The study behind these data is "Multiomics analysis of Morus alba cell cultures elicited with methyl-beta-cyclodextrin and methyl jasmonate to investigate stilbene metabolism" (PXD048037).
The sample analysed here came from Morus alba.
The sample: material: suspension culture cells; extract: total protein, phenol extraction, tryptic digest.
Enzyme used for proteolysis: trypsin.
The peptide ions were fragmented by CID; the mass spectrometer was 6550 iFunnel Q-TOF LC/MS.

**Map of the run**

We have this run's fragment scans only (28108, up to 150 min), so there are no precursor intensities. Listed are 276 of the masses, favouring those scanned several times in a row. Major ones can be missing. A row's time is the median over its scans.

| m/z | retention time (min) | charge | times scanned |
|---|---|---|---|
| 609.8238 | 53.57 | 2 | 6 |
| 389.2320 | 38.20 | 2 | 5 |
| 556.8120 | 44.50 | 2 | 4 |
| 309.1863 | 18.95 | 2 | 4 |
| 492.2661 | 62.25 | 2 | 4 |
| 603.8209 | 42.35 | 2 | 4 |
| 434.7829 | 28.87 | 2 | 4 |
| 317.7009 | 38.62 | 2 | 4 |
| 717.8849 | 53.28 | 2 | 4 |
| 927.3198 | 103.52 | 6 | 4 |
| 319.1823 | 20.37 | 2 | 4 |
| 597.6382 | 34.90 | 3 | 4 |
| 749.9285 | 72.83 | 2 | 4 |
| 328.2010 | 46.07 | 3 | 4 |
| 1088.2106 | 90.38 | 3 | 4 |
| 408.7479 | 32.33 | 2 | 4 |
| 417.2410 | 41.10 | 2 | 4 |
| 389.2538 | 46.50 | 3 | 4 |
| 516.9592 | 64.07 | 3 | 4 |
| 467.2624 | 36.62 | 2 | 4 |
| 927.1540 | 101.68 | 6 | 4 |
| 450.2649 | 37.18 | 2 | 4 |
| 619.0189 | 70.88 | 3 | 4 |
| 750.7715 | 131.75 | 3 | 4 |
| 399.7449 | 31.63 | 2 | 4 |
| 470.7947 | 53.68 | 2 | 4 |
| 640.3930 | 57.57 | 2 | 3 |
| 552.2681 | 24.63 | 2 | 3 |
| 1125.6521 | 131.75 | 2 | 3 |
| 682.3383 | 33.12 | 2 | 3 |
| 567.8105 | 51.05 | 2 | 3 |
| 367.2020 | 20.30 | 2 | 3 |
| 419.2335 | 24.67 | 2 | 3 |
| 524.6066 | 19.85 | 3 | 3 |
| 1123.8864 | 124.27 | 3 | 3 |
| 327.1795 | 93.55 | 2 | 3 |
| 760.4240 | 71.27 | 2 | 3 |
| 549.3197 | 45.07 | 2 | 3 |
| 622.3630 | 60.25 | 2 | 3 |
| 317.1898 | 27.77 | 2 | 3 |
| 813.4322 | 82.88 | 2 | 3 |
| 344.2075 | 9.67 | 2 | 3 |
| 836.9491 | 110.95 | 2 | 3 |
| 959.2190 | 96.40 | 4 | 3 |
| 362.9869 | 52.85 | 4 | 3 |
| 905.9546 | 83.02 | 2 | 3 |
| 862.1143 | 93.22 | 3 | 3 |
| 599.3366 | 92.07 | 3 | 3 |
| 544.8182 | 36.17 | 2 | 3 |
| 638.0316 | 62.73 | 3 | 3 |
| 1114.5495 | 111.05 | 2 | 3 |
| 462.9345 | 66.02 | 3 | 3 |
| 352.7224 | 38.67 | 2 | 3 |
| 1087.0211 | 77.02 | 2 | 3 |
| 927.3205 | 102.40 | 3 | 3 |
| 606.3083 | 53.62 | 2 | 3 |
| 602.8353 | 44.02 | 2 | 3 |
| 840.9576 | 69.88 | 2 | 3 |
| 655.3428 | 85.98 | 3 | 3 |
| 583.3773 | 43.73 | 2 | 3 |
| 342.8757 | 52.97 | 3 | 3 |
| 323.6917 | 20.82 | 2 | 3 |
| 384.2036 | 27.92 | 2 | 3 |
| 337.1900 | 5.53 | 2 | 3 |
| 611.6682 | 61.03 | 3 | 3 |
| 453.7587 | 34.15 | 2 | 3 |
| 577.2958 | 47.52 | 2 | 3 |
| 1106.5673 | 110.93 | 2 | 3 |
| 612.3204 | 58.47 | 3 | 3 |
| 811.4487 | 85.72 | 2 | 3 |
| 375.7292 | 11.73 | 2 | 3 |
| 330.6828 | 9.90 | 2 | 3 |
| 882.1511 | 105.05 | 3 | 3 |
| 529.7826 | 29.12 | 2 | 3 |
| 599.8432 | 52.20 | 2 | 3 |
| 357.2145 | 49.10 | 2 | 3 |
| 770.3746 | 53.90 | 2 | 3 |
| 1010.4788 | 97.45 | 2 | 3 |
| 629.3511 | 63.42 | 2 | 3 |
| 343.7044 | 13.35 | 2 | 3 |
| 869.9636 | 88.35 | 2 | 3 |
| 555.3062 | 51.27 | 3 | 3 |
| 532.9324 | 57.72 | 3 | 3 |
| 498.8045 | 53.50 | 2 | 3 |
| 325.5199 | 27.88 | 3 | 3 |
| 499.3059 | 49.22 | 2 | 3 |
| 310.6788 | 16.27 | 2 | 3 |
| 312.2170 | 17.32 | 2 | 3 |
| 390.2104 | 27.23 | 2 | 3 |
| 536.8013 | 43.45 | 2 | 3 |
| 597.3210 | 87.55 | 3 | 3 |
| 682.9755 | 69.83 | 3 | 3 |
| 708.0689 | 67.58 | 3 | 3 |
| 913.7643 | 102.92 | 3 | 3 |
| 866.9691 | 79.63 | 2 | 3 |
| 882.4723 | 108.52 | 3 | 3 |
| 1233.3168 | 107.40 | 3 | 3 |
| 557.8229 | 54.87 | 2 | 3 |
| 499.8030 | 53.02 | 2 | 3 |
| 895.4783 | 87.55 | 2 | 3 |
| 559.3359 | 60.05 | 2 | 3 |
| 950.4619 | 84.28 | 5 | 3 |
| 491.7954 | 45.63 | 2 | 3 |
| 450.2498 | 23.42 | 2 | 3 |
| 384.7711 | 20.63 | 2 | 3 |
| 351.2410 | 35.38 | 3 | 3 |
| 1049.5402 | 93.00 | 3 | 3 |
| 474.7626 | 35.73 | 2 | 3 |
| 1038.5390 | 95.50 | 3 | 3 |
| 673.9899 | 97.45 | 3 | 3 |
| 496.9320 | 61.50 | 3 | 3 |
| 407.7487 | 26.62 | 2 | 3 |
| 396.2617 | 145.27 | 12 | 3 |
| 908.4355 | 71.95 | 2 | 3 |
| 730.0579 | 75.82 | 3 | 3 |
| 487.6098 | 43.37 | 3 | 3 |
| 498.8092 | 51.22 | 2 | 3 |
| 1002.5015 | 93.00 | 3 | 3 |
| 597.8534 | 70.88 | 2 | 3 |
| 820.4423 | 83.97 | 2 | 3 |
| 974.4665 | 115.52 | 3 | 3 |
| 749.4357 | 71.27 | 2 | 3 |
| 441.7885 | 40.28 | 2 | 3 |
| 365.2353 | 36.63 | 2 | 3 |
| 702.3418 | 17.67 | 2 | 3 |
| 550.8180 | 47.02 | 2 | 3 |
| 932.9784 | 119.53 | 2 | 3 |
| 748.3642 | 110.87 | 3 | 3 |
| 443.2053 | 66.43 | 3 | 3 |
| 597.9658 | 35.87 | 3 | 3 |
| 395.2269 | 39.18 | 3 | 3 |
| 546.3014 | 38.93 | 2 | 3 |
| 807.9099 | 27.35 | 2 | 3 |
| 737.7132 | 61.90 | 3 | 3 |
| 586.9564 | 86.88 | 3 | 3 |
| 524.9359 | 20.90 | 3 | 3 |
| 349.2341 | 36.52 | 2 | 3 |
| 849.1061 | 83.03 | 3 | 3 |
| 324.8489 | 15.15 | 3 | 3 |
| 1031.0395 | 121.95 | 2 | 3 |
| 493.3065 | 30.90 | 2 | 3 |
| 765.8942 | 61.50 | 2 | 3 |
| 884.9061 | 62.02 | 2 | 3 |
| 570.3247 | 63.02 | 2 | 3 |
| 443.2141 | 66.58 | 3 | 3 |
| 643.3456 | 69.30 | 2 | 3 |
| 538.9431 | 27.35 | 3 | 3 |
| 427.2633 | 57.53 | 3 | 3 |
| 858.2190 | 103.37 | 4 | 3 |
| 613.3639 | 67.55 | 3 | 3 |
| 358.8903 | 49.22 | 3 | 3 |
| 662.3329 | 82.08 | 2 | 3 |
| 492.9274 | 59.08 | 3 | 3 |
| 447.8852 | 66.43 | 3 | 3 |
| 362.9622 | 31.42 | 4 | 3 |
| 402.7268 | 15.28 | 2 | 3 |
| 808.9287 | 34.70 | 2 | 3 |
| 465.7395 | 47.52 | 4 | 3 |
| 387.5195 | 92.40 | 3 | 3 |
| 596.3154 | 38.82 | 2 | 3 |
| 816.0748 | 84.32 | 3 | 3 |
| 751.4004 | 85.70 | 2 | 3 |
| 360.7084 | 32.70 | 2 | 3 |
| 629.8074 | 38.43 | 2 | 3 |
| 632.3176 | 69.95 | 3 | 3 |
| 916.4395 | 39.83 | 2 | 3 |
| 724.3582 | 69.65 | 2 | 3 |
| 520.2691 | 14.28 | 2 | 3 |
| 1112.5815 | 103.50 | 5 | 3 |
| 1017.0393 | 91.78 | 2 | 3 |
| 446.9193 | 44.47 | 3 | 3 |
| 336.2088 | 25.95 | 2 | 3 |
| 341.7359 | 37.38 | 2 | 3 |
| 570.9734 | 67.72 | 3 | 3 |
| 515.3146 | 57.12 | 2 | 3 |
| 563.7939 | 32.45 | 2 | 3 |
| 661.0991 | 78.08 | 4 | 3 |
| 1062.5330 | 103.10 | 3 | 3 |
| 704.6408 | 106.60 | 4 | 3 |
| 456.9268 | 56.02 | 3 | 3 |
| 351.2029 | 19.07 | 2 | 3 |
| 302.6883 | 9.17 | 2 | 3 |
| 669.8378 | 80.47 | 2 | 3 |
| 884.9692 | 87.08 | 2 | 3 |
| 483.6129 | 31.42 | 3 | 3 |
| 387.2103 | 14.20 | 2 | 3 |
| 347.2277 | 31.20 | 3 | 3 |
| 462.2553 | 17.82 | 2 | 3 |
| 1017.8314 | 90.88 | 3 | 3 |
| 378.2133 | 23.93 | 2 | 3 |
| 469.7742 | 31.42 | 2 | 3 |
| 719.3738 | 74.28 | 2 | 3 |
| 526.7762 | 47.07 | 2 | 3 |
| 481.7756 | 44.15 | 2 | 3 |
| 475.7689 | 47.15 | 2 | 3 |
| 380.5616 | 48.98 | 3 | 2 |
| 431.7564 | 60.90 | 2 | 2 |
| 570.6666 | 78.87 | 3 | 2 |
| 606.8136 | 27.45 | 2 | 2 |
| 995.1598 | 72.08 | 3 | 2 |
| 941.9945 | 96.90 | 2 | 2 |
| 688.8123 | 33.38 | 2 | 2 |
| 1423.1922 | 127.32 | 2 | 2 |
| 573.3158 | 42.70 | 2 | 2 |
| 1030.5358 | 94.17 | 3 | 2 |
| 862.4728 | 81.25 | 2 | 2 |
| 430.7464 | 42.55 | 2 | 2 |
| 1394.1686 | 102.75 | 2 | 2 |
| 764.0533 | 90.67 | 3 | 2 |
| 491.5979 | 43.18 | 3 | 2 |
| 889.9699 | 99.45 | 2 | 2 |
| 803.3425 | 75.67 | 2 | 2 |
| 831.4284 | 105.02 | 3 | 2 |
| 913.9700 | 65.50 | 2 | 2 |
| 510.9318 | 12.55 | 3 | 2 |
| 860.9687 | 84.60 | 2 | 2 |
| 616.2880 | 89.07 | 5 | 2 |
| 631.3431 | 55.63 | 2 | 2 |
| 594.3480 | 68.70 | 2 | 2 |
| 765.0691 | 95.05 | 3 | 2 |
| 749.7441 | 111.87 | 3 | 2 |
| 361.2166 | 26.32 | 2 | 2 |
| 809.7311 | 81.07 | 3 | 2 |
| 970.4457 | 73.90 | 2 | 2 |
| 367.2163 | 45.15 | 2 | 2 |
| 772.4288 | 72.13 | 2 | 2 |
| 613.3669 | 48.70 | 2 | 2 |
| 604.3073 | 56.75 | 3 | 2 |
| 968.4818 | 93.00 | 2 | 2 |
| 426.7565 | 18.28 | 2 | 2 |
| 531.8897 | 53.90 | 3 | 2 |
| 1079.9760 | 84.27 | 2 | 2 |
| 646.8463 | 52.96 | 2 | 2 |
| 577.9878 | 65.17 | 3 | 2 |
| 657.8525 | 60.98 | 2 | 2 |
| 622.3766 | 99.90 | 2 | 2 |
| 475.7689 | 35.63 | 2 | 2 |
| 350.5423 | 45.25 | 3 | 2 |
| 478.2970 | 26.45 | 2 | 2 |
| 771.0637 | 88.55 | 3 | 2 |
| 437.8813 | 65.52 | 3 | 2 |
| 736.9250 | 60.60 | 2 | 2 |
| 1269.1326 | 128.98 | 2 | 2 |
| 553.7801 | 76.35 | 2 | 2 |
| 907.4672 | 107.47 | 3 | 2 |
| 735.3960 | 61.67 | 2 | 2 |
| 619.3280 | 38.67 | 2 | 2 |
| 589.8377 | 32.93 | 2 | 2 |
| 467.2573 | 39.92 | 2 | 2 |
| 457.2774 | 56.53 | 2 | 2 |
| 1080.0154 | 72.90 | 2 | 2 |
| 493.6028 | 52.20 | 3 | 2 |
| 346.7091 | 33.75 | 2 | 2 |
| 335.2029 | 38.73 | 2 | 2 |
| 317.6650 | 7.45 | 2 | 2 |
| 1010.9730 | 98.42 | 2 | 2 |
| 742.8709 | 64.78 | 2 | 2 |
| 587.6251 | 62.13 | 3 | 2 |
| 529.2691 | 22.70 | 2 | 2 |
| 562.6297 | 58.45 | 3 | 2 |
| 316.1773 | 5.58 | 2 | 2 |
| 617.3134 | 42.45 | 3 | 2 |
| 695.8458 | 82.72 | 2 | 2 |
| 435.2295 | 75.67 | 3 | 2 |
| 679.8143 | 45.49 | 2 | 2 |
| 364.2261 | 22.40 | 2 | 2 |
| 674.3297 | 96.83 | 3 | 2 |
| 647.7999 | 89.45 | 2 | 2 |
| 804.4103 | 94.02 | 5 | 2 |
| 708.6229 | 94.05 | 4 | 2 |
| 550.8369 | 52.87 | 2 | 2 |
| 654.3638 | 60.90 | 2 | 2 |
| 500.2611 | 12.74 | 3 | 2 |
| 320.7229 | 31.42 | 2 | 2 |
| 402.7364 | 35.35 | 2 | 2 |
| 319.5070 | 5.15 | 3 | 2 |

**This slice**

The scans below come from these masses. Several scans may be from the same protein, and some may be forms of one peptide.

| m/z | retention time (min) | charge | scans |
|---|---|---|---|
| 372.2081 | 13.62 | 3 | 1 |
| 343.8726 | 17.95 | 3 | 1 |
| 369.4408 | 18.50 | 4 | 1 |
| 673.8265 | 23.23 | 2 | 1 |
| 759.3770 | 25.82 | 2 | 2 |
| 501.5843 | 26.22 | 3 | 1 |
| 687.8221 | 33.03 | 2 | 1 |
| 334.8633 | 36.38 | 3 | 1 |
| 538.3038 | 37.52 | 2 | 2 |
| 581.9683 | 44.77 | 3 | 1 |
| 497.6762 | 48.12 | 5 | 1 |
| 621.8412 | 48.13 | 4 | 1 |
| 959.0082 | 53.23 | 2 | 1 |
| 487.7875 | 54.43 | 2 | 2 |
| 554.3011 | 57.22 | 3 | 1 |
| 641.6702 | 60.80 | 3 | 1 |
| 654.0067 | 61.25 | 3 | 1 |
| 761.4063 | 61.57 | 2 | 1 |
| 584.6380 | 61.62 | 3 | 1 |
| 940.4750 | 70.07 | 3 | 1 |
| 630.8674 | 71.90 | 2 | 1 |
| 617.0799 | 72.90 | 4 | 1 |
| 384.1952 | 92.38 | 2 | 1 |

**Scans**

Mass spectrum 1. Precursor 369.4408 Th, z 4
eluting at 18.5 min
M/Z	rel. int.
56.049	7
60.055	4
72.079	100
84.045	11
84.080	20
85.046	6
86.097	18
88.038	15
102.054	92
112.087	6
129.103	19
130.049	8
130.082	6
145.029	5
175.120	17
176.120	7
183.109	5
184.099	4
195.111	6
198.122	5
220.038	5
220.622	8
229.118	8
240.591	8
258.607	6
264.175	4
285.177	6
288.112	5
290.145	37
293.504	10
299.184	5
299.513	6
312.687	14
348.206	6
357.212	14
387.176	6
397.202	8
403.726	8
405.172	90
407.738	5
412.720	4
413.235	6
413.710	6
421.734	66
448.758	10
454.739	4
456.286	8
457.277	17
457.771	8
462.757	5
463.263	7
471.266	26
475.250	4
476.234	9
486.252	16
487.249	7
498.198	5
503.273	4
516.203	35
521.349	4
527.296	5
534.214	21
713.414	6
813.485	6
What each peak is: 175.12 -> y1 +R; 290.15 -> y2 +D; 405.17 -> y3 +D; 534.21 -> y4 +E; 486.25 -> b4; 713.41 -> b6 +KV; 357.21 -> b6(2+); 421.73 -> b7(2+) +E; 471.27 -> b8(2+) +V; 516.20 -> y4-H2O; 258.61 -> y4-H2O(2+); 348.21 -> b6-H2O(2+); 462.76 -> b8-NH3(2+); 229.12 -> int EV; 72.08 -> V immonium; 84.05 -> E-H2O immonium; 84.08 -> K-NH3 immonium; 88.04 -> D immonium; 102.05 -> E immonium; 112.09 -> R-NH3 immonium
Peptide call: KEEVKVEVEDDR
ID confidence: 0.99
From: SHSP domain-containing protein (L484_006026, W9QE87, Morus notabilis)

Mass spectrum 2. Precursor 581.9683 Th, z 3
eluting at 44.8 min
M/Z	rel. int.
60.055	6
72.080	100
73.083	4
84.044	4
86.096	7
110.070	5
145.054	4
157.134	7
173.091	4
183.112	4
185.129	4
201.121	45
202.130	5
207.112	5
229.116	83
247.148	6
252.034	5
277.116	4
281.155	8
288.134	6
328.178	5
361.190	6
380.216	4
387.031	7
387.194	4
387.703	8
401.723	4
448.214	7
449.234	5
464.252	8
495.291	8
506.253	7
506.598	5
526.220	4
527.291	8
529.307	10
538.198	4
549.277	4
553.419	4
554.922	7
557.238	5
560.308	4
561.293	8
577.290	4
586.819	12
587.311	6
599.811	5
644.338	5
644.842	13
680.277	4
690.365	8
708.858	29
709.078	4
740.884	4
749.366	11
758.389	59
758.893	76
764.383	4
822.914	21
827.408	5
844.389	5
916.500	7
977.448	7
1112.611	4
What each peak is: 361.19 -> y3 +GER; 448.21 -> y4 +S; 561.29 -> y5 +I; 281.16 -> y5(2+); 401.72 -> y7(2+) +LQ; 529.31 -> y9(2+) +RV; 586.82 -> y10(2+) +D; 644.34 -> y11(2+) +D; 708.86 -> y12(2+) +E; 758.39 -> y13(2+) +V; 822.91 -> y14(2+) +E; 229.12 -> b2 +VE; 201.12 -> a2; 72.08 -> V immonium; 84.04 -> E-H2O immonium; 86.10 -> L/I immonium; 73.08 -> V immonium+i; 758.89 -> y13(2+)+i
Peptide call: VEVEDDRVLQISGER
ID confidence: 0.99
From: SHSP domain-containing protein (L484_006026, W9QE87, Morus notabilis)

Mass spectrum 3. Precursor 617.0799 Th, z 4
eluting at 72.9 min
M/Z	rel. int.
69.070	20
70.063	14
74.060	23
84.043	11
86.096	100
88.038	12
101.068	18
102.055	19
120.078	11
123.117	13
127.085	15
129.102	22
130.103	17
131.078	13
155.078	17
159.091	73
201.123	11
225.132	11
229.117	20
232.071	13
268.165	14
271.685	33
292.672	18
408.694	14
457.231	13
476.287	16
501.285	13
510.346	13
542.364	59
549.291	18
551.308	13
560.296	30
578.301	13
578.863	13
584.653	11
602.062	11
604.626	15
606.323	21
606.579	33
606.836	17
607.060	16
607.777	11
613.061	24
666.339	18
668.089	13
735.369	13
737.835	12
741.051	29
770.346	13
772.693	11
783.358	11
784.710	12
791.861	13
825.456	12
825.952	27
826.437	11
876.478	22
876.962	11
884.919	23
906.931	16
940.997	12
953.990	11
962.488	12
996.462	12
What each peak is: no ion series assigned
Peptide call: unknown

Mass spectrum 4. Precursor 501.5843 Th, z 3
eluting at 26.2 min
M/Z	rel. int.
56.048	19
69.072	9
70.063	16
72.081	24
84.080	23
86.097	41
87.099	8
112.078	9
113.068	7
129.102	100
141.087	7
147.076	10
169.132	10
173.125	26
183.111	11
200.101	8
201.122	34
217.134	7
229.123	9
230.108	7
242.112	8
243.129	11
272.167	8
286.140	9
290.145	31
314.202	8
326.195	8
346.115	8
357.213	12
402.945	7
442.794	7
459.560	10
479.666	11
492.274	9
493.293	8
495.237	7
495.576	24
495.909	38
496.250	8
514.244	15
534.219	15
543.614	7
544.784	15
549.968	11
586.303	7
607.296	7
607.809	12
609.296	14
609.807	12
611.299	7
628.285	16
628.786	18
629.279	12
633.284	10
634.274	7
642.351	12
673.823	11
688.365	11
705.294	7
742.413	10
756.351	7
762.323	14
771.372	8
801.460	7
What each peak is: 290.15 -> y2 +DR; 534.22 -> y4 +ED; 633.28 -> y5 +V; 762.32 -> y6 +E; 544.78 -> y9(2+) +VKV; 609.30 -> y10(2+) +E; 673.82 -> y11(2+) +E; 286.14 -> b2 +[Formyl]-KE; 514.24 -> b4 +EV; 642.35 -> b5 +K; 607.30 -> b10(2+); 129.10 -> a1; 495.58 -> parent-H2O(3+); 495.91 -> parent-NH3(3+); 357.21 -> int EVK; 72.08 -> V immonium; 84.08 -> K-NH3 immonium
Peptide call: [Formyl]-KEEVKVEVEDDR
ID confidence: 0.35
Other possibilities: K[Formyl]EEVKVEVEDDR (0.10); none of these (0.55)
The fragments leave the site open.
From: SHSP domain-containing protein (L484_006026, W9QE87, Morus notabilis), if the peptide is right

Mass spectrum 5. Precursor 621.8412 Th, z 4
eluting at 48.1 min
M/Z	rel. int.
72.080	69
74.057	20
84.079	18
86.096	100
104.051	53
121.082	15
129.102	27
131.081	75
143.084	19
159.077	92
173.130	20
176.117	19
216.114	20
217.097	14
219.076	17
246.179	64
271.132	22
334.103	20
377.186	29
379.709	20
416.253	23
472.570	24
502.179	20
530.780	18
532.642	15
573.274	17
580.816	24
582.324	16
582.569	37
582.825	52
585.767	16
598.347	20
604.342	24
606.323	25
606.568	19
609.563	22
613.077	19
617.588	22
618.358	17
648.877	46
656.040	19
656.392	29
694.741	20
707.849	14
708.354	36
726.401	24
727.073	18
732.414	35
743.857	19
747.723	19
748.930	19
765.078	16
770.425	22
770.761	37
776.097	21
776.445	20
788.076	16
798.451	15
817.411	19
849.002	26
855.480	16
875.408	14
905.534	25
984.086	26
What each peak is: 246.18 -> y2 +VK; 648.88 -> y11(2+); 748.93 -> y13(2+) +TV; 532.64 -> y14(3+) +V; 849.00 -> y15(2+) +T; 905.53 -> y16(2+) +L; 732.41 -> y20(3+); 776.10 -> y21(3+) +M; 582.32 -> y21(4+); 159.08 -> b2 +AS; 129.10 -> y1-H2O; 131.08 -> a2; 617.59 -> parent-NH3(4+); 334.10 -> int SMD; 72.08 -> V immonium; 86.10 -> L/I immonium; 104.05 -> M immonium; 582.57 -> y21(4+)+i; 582.83 -> y21(4+)+2i
Peptide call: ASMDNGVLTVTVPKEEVKKPDVK
ID confidence: 0.90
From: SHSP domain-containing protein (L484_006026, W9QE87, Morus notabilis)

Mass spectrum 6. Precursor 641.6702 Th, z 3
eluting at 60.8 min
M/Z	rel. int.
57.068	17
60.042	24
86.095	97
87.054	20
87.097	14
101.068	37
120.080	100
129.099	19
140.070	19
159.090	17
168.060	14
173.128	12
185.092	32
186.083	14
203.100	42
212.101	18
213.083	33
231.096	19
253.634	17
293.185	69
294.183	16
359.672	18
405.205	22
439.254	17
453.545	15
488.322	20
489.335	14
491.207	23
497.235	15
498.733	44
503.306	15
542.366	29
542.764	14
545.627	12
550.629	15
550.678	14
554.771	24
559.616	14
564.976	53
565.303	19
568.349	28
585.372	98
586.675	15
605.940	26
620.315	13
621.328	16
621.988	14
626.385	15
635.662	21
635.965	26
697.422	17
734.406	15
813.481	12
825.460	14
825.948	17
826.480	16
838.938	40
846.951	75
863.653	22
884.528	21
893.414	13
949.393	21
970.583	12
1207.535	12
What each peak is: 488.32 -> y4; 585.37 -> y5 +P; 293.19 -> y5(2+); 813.48 -> y7 +DL; 884.53 -> y8 +A; 846.95 -> y15(2+); 564.98 -> y15(3+); 231.10 -> b2 +ET; 568.35 -> y5-NH3; 213.08 -> b2-H2O; 893.41 -> b8-H2O; 1207.54 -> b11-H2O; 203.10 -> a2; 635.66 -> parent-H2O(3+); 86.10 -> L/I immonium; 120.08 -> F immonium; 87.10 -> L/I immonium+i
Peptide call: ETPEAHVFQADLPGLKK[Carbamyl]
ID confidence: 0.20
Other possibilities: ETPEAHVFQADLPGLK[Carbamyl]K (0.20); none of these (0.60)
The fragments leave the site open.
From: SHSP domain-containing protein (L484_006026, W9QE87, Morus notabilis), if the peptide is right

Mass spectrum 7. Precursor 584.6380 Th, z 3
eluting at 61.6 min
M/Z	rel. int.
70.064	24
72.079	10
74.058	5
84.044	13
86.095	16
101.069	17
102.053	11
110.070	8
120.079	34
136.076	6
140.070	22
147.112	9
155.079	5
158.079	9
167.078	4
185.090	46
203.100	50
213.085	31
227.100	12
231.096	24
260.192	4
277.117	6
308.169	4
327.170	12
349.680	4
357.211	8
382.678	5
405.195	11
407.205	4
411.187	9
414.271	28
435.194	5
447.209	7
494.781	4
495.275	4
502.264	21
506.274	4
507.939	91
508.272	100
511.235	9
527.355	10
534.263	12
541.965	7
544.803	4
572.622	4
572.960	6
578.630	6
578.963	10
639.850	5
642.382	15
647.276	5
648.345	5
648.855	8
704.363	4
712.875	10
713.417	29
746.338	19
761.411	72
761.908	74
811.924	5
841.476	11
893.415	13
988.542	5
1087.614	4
What each peak is: 147.11 -> y1 +K; 414.27 -> y4 +PGL; 527.36 -> y5 +L; 642.38 -> y6 +D; 713.42 -> y7 +A; 357.21 -> y7(2+); 841.48 -> y8 +Q; 988.54 -> y9 +F; 494.78 -> y9(2+); 1087.61 -> y10 +V; 712.88 -> y13(2+) +EAH; 761.41 -> y14(2+) +P; 507.94 -> y14(3+); 811.92 -> y15(2+) +T; 231.10 -> b2 +ET; 382.68 -> b7(2+); 639.85 -> y12-NH3(2+); 704.36 -> y13-NH3(2+); 213.09 -> b2-H2O; 647.28 -> b6-H2O; 746.34 -> b7-H2O; 893.42 -> b8-H2O; 447.21 -> b8-H2O(2+); 511.24 -> b9-H2O(2+); 102.05 -> a1; 203.10 -> a2; 578.63 -> parent-H2O(3+); 578.96 -> parent-NH3(3+); 227.10 -> int PE; 308.17 -> int AHV; 435.19 -> int PEAH; 534.26 -> int PEAHV; 70.06 -> P immonium; 72.08 -> V immonium; 84.04 -> E-H2O immonium; 86.10 -> L/I immonium; 101.07 -> Q immonium; 110.07 -> H immonium; 120.08 -> F immonium; 508.27 -> y14(3+)+i; 761.91 -> y14(2+)+i
Peptide call: ETPEAHVFQADLPGLK
ID confidence: 0.99
From: SHSP domain-containing protein (L484_006026, W9QE87, Morus notabilis)

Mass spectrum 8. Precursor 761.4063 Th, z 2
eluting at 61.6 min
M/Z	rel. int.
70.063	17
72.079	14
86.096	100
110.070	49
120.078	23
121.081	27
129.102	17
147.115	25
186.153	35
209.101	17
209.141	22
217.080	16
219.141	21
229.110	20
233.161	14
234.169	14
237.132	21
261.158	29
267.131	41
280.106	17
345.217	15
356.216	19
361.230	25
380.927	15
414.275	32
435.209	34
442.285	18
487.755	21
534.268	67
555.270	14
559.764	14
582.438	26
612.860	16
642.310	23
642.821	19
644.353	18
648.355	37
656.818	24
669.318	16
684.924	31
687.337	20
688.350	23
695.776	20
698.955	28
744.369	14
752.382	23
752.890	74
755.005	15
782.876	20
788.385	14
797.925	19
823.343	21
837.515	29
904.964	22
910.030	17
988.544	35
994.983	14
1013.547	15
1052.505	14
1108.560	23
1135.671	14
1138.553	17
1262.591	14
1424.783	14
What each peak is: no ion series assigned
Peptide call: none found

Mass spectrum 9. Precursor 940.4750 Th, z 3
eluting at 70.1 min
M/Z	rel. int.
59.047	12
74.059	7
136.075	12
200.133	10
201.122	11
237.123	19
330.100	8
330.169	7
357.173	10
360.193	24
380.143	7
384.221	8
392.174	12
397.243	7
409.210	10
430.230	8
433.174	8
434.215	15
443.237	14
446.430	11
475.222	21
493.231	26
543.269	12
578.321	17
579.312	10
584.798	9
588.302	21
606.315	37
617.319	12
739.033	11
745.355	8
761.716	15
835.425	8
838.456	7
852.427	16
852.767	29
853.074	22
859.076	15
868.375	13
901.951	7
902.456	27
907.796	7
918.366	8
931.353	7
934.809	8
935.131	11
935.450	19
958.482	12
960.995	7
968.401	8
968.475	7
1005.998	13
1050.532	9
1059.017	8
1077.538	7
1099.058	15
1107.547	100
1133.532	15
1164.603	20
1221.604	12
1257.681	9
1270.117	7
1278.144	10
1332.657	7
What each peak is: 74.06 -> y1(2+) +K; 835.43 -> y8; 901.95 -> y17(2+); 958.48 -> y18(2+) +I; 1059.02 -> y20(2+) +SN; 1107.55 -> y21(2+) +P; 1221.60 -> y23(2+) +DL; 1278.14 -> y24(2+) +I; 852.43 -> y24(3+); 493.23 -> b4; 606.32 -> b5 +L; 1332.66 -> b12; 409.21 -> y8-H2O(2+); 1050.53 -> y20-NH3(2+); 1099.06 -> y21-NH3(2+); 360.19 -> b3-H2O; 475.22 -> b4-H2O; 588.30 -> b5-H2O; 237.12 -> a2; 934.81 -> parent-NH3(3+); 201.12 -> int IS; 136.08 -> Y immonium; 852.77 -> y24(3+)+i
Peptide call: YTIDLPSNISDIRPGQDVTVTTDNGK
ID confidence: 0.90
From: Aconitate hydratase (L484_001993, W9RLC6, Morus notabilis)

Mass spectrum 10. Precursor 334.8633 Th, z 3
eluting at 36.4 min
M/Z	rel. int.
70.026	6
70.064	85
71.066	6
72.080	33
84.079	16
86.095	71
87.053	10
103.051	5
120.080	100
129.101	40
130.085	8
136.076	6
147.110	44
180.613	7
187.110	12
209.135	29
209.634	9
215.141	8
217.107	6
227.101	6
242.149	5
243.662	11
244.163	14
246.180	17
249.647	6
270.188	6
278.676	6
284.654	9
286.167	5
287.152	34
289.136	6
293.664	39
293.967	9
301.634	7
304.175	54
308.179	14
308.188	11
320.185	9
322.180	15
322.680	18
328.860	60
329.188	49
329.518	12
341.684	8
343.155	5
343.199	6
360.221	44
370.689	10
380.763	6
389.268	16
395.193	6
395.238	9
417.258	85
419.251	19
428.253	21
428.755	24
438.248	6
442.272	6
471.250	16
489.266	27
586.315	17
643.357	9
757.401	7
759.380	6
What each peak is: 147.11 -> y1 +K; 246.18 -> y2 +V; 360.22 -> y3 +N; 180.61 -> y3(2+); 489.27 -> y4 +E; 586.32 -> y5 +P; 293.66 -> y5(2+); 428.25 -> y7(2+) +RL; 304.18 -> b2 +FR; 417.26 -> b3 +L; 209.14 -> b3(2+); 643.36 -> b5 +PE; 322.18 -> b5(2+); 757.40 -> b6 +N; 129.10 -> y1-H2O; 130.09 -> y1-NH3; 343.20 -> y3-NH3; 471.25 -> y4-H2O; 284.65 -> y5-H2O(2+); 341.68 -> y6-NH3(2+); 419.25 -> y7-H2O(2+); 286.17 -> b2-H2O; 287.15 -> b2-NH3; 370.69 -> b6-NH3(2+); 389.27 -> a3; 328.86 -> parent-H2O(3+); 329.19 -> parent-NH3(3+); 227.10 -> int PE; 270.19 -> int RL; 70.06 -> P immonium; 72.08 -> V immonium; 84.08 -> K-NH3 immonium; 86.10 -> L/I immonium; 120.08 -> F immonium
Peptide call: FRLPENVK
ID confidence: 0.99
From: SHSP domain-containing protein (L484_006026, W9QE87, Morus notabilis)

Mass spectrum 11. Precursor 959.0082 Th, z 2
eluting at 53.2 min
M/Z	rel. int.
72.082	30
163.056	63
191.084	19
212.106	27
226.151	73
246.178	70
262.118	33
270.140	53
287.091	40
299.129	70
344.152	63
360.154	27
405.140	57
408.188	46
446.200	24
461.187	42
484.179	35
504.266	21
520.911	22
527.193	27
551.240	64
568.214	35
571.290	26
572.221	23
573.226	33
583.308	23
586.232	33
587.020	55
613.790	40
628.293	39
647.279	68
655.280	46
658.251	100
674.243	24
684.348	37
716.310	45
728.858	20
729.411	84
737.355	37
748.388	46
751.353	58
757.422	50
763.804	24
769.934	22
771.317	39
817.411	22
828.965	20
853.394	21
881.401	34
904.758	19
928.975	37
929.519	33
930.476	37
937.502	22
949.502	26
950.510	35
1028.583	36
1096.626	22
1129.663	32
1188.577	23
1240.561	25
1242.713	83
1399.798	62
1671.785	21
What each peak is: 246.18 -> y2 +VK; 504.27 -> y4 +EE; 729.41 -> y6 +PK; 929.52 -> y8 +TV; 1028.58 -> y9 +V; 1242.71 -> y11 +LT; 405.14 -> b4; 1188.58 -> b12; 1671.79 -> b16; 658.25 -> b7-NH3; 771.32 -> b8-NH3; 262.12 -> a3; 72.08 -> V immonium
Peptide call: ASMDNGVLTVTVPKEEVK
ID confidence: 0.90
From: SHSP domain-containing protein (L484_006026, W9QE87, Morus notabilis)

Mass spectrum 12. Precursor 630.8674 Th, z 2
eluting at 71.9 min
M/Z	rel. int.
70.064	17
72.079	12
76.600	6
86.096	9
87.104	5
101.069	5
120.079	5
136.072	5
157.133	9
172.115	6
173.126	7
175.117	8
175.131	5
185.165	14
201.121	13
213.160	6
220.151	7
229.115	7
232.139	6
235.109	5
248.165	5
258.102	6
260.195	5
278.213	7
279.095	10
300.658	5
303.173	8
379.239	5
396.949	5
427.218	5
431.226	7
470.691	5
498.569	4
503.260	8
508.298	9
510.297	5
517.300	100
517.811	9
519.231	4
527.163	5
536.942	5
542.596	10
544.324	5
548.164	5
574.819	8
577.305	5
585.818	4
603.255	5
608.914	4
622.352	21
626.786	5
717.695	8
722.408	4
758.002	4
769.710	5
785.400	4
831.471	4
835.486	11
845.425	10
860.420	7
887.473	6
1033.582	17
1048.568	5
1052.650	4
What each peak is: 175.12 -> y1 +R; 232.14 -> y2 +G; 303.17 -> y3 +A; 431.23 -> y4 +Q; 544.32 -> y5 +I; 1048.57 -> y9; 213.16 -> b2 +VL; 185.17 -> a2; 622.35 -> parent-NH3(2+); 72.08 -> V immonium; 86.10 -> L/I immonium; 101.07 -> Q immonium; 136.07 -> Y immonium
Peptide call: VLYDILIQAGR
ID confidence: 0.99
From: Splicing factor 3B subunit 4 (L484_012633, W9SHM1, Morus notabilis)

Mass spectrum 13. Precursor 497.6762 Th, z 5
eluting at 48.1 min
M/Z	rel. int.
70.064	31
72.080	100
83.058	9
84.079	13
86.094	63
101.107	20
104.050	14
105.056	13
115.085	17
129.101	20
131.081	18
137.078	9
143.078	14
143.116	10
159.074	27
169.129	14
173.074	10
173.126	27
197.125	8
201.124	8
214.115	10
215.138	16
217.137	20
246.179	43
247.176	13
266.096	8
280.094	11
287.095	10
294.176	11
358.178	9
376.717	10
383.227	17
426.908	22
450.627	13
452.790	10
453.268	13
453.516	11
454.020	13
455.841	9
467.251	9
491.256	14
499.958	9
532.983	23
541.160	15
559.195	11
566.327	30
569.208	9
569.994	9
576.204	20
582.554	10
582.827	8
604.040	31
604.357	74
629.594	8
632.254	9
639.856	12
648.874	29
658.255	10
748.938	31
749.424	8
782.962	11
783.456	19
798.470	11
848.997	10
Same neutral mass as scan 5, in a different charge state and at about the same time. Shared peaks include scan 5's b2, y2, y11(2+), y13(2+) and y15(2+).
What each peak is: 246.18 -> y2 +VK; 648.87 -> y11(2+); 748.94 -> y13(2+) +TV; 798.47 -> y14(2+) +V; 849.00 -> y15(2+) +T; 566.33 -> y15(3+); 159.07 -> b2 +AS; 576.20 -> b6; 129.10 -> y1-H2O; 658.26 -> b7-NH3; 131.08 -> a2; 287.10 -> int DNG; 70.06 -> P immonium; 72.08 -> V immonium; 84.08 -> K-NH3 immonium; 86.09 -> L/I immonium; 101.11 -> K immonium; 104.05 -> M immonium
Peptide call: ASMDNGVLTVTVPKEEVKKPDVK
ID confidence: 0.90
From: SHSP domain-containing protein (L484_006026, W9QE87, Morus notabilis)

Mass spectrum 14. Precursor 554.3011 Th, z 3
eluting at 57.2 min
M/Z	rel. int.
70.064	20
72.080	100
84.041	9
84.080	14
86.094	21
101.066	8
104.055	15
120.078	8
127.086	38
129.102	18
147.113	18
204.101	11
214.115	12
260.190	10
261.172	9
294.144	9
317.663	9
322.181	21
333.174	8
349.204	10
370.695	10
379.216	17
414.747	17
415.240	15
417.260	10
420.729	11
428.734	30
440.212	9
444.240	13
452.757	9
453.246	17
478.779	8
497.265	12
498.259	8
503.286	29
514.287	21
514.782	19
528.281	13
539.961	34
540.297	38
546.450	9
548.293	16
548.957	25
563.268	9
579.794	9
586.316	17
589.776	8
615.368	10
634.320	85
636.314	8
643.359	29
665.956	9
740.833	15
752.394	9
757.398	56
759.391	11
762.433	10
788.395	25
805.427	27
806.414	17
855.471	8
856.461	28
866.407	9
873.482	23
Against scan 10, this peptide measures about 658.31 Da heavier. Shared peaks include scan 10's b3, b5, b5(2+), b6 and y1.
What each peak is: 147.11 -> y1 +K; 503.29 -> y4 +DQI; 634.32 -> y5 +M; 317.66 -> y5(2+); 805.43 -> y6 +K[Carbamyl]; 452.76 -> y7(2+) +V; 453.25 -> y11(3+); 417.26 -> b3 +FRL; 643.36 -> b5 +PE; 322.18 -> b5(2+); 757.40 -> b6 +N; 856.46 -> b7 +V; 428.73 -> b7(2+); 514.29 -> b8(2+) +K[Carbamyl]; 129.10 -> y1-H2O; 788.40 -> y6-NH3; 444.24 -> y7-NH3(2+); 370.70 -> b6-NH3(2+); 548.29 -> parent-H2O(3+); 440.21 -> int PENV; 70.06 -> P immonium; 72.08 -> V immonium; 84.08 -> K-NH3 immonium; 86.09 -> L/I immonium; 104.06 -> M immonium; 120.08 -> F immonium
Peptide call: FRLPENVK[Carbamyl]MDQIK
ID confidence: 0.90
From: SHSP domain-containing protein (L484_006026, W9QE87, Morus notabilis)

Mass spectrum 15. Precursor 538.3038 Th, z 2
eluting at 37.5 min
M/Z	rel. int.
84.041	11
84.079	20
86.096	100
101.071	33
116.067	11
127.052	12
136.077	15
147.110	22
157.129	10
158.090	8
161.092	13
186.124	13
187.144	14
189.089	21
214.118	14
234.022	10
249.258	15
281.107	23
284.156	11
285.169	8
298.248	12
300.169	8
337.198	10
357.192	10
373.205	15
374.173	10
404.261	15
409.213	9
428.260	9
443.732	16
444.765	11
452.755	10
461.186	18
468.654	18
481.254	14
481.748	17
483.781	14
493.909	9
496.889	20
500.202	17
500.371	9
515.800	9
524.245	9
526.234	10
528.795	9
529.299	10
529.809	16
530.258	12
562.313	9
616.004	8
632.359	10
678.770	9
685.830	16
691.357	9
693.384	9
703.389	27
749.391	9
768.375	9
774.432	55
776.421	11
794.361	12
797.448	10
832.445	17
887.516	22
What each peak is: 147.11 -> y1 +K; 632.36 -> y6; 703.39 -> y7 +A; 774.43 -> y8 +A; 887.52 -> y9 +I; 189.09 -> b2 +ST; 373.21 -> b4 +IA; 284.16 -> b3-H2O; 161.09 -> a2; 529.30 -> parent-H2O(2+); 84.08 -> K-NH3 immonium; 86.10 -> L/I immonium
Peptide call: STIAAVEGISK
ID confidence: 0.99
From: Cysteine proteinase RD21a (L484_008884, W9RJD1, Morus notabilis)

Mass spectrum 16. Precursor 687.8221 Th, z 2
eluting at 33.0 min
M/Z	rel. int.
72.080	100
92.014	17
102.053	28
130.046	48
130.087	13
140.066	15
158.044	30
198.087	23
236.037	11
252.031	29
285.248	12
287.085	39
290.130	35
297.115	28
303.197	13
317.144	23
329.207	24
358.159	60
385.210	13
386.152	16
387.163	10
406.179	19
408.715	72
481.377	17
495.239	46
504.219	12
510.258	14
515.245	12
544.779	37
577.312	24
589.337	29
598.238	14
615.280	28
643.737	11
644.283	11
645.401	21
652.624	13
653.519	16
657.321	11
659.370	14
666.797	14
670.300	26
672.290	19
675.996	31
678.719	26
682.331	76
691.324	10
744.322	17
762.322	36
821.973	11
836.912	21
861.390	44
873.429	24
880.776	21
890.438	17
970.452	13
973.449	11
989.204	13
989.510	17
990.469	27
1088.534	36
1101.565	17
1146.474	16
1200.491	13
What each peak is: 317.14 -> y5(2+); 762.32 -> y6 +E; 861.39 -> y7 +V; 495.24 -> y8(2+) +K; 544.78 -> y9(2+) +V; 158.04 -> b1 +[Formyl]-E; 287.09 -> b2 +E; 386.15 -> b3 +V; 387.16 -> y3-H2O; 358.16 -> a3; 72.08 -> V immonium; 102.05 -> E immonium
Peptide call: [Formyl]-EEVKVEVEDDR
ID confidence: 0.90
From: SHSP domain-containing protein (L484_006026, W9QE87, Morus notabilis)

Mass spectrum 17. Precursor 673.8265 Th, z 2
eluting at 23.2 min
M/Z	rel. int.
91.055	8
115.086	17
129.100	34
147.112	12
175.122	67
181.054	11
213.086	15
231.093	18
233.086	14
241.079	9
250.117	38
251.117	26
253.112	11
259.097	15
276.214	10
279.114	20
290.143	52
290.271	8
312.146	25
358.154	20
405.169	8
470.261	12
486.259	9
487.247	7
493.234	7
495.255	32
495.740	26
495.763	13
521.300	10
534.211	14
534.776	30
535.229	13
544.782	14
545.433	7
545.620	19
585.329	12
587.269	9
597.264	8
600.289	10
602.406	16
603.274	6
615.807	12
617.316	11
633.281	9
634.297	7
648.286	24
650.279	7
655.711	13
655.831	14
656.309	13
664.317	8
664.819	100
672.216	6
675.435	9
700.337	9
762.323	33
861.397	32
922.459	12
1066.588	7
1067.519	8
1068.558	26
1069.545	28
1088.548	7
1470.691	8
Compared with scan 16, the neutral mass is about 27.99 Da lighter. Shared peaks include scan 16's y6, y7 and y9(2+). Moved by the same mass: that scan's b2 to 259.10.
What each peak is: 175.12 -> y1 +R; 290.14 -> y2 +D; 405.17 -> y3 +D; 534.21 -> y4 +E; 633.28 -> y5 +V; 762.32 -> y6 +E; 861.40 -> y7 +V; 495.26 -> y8(2+) +K; 1088.55 -> y9 +V; 544.78 -> y9(2+); 259.10 -> b2 +EE; 486.26 -> b4 +VK; 585.33 -> b5 +V; 600.29 -> y10-H2O(2+); 241.08 -> b2-H2O; 231.09 -> a2; 664.82 -> parent-H2O(2+)
Peptide call: EEVKVEVEDDR
ID confidence: 0.99
From: SHSP domain-containing protein (L484_006026, W9QE87, Morus notabilis)

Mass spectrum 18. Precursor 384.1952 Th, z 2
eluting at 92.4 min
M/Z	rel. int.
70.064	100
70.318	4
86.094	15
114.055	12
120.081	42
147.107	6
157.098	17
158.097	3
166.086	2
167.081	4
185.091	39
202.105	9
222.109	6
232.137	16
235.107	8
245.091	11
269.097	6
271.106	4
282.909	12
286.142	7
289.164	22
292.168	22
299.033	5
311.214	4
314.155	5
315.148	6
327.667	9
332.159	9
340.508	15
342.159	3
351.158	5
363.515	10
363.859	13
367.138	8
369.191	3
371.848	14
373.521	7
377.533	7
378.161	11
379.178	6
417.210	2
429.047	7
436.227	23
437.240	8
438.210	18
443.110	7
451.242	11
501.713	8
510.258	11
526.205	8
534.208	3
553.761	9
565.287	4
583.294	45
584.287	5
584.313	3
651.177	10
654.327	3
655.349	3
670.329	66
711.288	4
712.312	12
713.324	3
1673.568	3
What each peak is: 232.14 -> y2 +GR; 289.16 -> y3 +G; 436.23 -> y4 +F; 583.29 -> y5 +F; 670.33 -> y6 +S; 185.09 -> b2 +PS; 332.16 -> b3 +F; 167.08 -> b2-H2O; 157.10 -> a2; 235.11 -> int SF; 70.06 -> P immonium; 120.08 -> F immonium
Peptide call: PSFFGGR
ID confidence: 0.98
From: SHSP domain-containing protein (L484_006026, W9QE87, Morus notabilis)

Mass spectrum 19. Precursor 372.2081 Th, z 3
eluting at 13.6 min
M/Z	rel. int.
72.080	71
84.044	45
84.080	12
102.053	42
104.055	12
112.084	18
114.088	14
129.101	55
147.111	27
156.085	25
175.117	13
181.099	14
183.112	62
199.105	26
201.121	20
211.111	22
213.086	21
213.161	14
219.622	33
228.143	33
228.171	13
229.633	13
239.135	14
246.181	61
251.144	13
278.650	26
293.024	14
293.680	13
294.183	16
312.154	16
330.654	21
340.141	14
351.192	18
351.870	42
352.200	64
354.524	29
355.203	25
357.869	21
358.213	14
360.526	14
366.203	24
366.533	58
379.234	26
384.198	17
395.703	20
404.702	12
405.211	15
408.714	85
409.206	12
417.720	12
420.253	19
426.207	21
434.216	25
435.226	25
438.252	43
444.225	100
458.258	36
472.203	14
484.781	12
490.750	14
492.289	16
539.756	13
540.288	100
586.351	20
What each peak is: 147.11 -> y1 +K; 246.18 -> y2 +V; 458.26 -> y4 +PD; 229.63 -> y4(2+); 586.35 -> y5 +K; 293.68 -> y5(2+); 379.23 -> y6(2+) +K[Carbamyl]; 435.23 -> b7(2+); 129.10 -> y1-H2O; 228.17 -> y2-H2O; 420.25 -> y7-NH3(2+); 484.78 -> y8-NH3(2+); 366.20 -> parent-H2O(3+); 366.53 -> parent-NH3(3+); 312.15 -> int PDV; 72.08 -> V immonium; 84.04 -> E-H2O immonium; 84.08 -> K-NH3 immonium
Peptide call: EEVK[Carbamyl]KPDVK
ID confidence: 0.75
Other possibilities: [Carbamyl]-EEVKKPDVK (0.10); none of these (0.15)
The fragments leave the site open.
From: SHSP domain-containing protein (L484_006026, W9QE87, Morus notabilis)

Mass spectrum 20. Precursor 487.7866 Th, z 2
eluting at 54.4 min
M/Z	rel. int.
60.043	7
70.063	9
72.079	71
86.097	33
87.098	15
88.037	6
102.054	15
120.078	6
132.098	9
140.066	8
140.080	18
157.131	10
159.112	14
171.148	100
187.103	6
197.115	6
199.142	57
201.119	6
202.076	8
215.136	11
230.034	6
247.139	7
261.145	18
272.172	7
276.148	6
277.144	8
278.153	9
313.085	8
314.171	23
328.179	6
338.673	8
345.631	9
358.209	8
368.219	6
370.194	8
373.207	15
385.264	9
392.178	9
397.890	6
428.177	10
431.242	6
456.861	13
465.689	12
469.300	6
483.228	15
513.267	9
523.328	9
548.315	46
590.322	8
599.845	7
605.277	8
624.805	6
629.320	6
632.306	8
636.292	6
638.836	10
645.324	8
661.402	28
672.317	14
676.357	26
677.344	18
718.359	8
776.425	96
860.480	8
What each peak is: 272.17 -> y2 +PR; 548.32 -> y4 +YI; 661.40 -> y5 +L; 776.43 -> y6 +D; 199.14 -> b2 +VV; 314.17 -> b3 +D; 590.32 -> b5 +LY; 171.15 -> a2; 392.18 -> int DLY; 70.06 -> P immonium; 72.08 -> V immonium; 86.10 -> L/I immonium
Peptide call: VVDLYIPR
ID confidence: 0.95
From: Splicing factor 3B subunit 4 (L484_012633, W9SHM1, Morus notabilis)

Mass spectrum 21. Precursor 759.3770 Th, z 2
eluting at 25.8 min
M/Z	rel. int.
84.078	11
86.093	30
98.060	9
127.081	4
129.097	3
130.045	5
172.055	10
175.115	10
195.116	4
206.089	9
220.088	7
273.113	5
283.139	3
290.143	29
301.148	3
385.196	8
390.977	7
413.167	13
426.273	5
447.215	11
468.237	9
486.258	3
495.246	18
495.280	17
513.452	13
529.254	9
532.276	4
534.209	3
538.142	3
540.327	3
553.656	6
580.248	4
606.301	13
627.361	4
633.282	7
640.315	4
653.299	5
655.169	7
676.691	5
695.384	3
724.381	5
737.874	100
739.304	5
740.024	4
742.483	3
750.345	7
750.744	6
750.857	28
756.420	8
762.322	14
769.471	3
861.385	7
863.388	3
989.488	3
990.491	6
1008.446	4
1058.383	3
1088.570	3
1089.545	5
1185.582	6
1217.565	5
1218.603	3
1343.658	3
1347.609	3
Relative to scan 1, this peptide measures about 43.01 Da heavier. Shared peaks include scan 1's y1, y2 and y4. Moved by the same mass: that scan's b4 to 529.25, b6 to 756.42.
What each peak is: 175.12 -> y1 +R; 290.14 -> y2 +D; 534.21 -> y4 +ED; 633.28 -> y5 +V; 762.32 -> y6 +E; 861.39 -> y7 +V; 989.49 -> y8 +K; 495.25 -> y8(2+); 1088.57 -> y9 +V; 301.15 -> b2 +K[Carbamyl]E; 529.25 -> b4 +EV; 756.42 -> b6 +KV; 1343.66 -> b11; 273.11 -> y2-NH3; 283.14 -> b2-H2O; 413.17 -> b3-NH3; 640.32 -> b5-NH3; 606.30 -> b10-NH3(2+); 750.86 -> parent-NH3(2+)
Peptide call: K[Carbamyl]EEVKVEVEDDR
ID confidence: 0.65
Other possibilities: [Carbamyl]-KEEVKVEVEDDR (0.20); none of these (0.15)
The fragments leave the site open.
From: SHSP domain-containing protein (L484_006026, W9QE87, Morus notabilis)

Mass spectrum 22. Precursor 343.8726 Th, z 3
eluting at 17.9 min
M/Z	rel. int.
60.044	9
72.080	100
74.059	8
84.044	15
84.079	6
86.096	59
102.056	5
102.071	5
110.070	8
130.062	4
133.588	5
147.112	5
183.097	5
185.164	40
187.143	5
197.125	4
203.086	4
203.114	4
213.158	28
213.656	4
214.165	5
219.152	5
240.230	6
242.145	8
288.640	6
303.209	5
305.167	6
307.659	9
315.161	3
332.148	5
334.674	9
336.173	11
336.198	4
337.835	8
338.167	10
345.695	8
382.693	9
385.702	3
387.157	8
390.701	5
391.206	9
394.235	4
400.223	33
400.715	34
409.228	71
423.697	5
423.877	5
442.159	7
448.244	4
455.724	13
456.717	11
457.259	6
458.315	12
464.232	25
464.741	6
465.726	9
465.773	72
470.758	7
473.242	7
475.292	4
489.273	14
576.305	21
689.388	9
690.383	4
What each peak is: 147.11 -> y1 +K; 74.06 -> y1(2+); 303.21 -> y2 +R; 489.27 -> y4 +GE; 576.31 -> y5 +S; 689.39 -> y6 +I; 409.23 -> y7(2+) +Q; 465.77 -> y8(2+) +L; 213.16 -> b2 +VL; 400.22 -> y7-H2O(2+); 400.72 -> y7-NH3(2+); 457.26 -> y8-NH3(2+); 185.16 -> a2; 60.04 -> S immonium; 72.08 -> V immonium; 84.04 -> E-H2O immonium; 84.08 -> K-NH3 immonium; 86.10 -> L/I immonium
Peptide call: VLQISGERK
ID confidence: 0.99
From: SHSP domain-containing protein (L484_006026, W9QE87, Morus notabilis)

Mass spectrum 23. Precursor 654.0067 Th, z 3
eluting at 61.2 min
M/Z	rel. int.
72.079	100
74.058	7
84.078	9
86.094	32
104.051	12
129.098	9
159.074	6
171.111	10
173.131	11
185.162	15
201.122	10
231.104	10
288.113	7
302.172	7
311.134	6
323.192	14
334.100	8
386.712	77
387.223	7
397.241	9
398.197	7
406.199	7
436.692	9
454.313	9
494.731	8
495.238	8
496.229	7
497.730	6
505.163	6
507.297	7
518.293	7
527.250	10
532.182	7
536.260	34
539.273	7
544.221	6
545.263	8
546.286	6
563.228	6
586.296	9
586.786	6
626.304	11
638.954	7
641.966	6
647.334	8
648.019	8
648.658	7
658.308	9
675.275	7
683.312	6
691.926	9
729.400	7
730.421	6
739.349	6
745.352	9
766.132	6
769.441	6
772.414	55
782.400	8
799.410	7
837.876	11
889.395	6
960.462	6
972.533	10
What each peak is: 772.41 -> y6; 386.71 -> y6(2+); 972.53 -> y8 +TV; 159.07 -> b2 +AS; 675.28 -> b7; 889.40 -> b9 +LT; 201.12 -> int TV; 302.17 -> int TVT; 397.24 -> int VTVP; 72.08 -> V immonium; 86.09 -> L/I immonium; 104.05 -> M immonium
Peptide call: ASMDNGVLTVTVPKEEVK[Carbamyl]
ID confidence: 0.35
Other possibilities: none of these (0.65)
From: SHSP domain-containing protein (L484_006026, W9QE87, Morus notabilis), if the peptide is right

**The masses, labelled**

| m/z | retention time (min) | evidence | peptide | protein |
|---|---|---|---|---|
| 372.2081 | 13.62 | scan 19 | EEVK[Carbamyl]KPDVK (site uncertain) | SHSP domain-containing protein (W9QE87) |
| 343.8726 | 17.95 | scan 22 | VLQISGERK | SHSP domain-containing protein (W9QE87) |
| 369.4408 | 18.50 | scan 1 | KEEVKVEVEDDR | SHSP domain-containing protein (W9QE87) |
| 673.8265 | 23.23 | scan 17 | EEVKVEVEDDR | SHSP domain-containing protein (W9QE87) |
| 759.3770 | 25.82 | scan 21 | K[Carbamyl]EEVKVEVEDDR (site uncertain) | SHSP domain-containing protein (W9QE87) |
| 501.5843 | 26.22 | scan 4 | [Formyl]-KEEVKVEVEDDR (only a guess) | SHSP domain-containing protein (W9QE87), if the peptide is right |
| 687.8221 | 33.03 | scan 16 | [Formyl]-EEVKVEVEDDR | SHSP domain-containing protein (W9QE87) |
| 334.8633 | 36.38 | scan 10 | FRLPENVK | SHSP domain-containing protein (W9QE87) |
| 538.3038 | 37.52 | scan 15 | STIAAVEGISK | Cysteine proteinase RD21a (W9RJD1) |
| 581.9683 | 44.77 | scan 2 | VEVEDDRVLQISGER | SHSP domain-containing protein (W9QE87) |
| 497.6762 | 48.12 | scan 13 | ASMDNGVLTVTVPKEEVKKPDVK | SHSP domain-containing protein (W9QE87) |
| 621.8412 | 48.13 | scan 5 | ASMDNGVLTVTVPKEEVKKPDVK | SHSP domain-containing protein (W9QE87) |
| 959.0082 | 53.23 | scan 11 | ASMDNGVLTVTVPKEEVK | SHSP domain-containing protein (W9QE87) |
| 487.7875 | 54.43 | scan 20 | VVDLYIPR | Splicing factor 3B subunit 4 (W9SHM1) |
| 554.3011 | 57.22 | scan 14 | FRLPENVK[Carbamyl]MDQIK | SHSP domain-containing protein (W9QE87) |
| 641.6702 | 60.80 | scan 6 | ETPEAHVFQADLPGLKK[Carbamyl] (only a guess) | SHSP domain-containing protein (W9QE87), if the peptide is right |
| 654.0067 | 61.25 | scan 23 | ASMDNGVLTVTVPKEEVK[Carbamyl] (only a guess) | SHSP domain-containing protein (W9QE87), if the peptide is right |
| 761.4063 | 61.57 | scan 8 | unknown | - |
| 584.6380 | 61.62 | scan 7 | ETPEAHVFQADLPGLK | SHSP domain-containing protein (W9QE87) |
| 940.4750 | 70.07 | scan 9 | YTIDLPSNISDIRPGQDVTVTTDNGK | Aconitate hydratase (W9RLC6) |
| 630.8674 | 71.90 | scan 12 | VLYDILIQAGR | Splicing factor 3B subunit 4 (W9SHM1) |
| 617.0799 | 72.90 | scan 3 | unknown | - |
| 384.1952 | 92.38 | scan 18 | PSFFGGR | SHSP domain-containing protein (W9QE87) |

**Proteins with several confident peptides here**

- Scans 1, 2, 5, 7, 10, 11, 13, 14, 16, 17, 18, 19, 21 and 22: 11 peptides of SHSP domain-containing protein (L484_006026, W9QE87, Morus notabilis). These scans cover residues 5-11, 55-91 and 115-150 of its 156 residues. Scans 4, 6 and 23 may belong here too.
- Scans 12 and 20: 2 peptides of Splicing factor 3B subunit 4 (L484_012633, W9SHM1, Morus notabilis). These scans cover residues 22-40 of its 189 residues.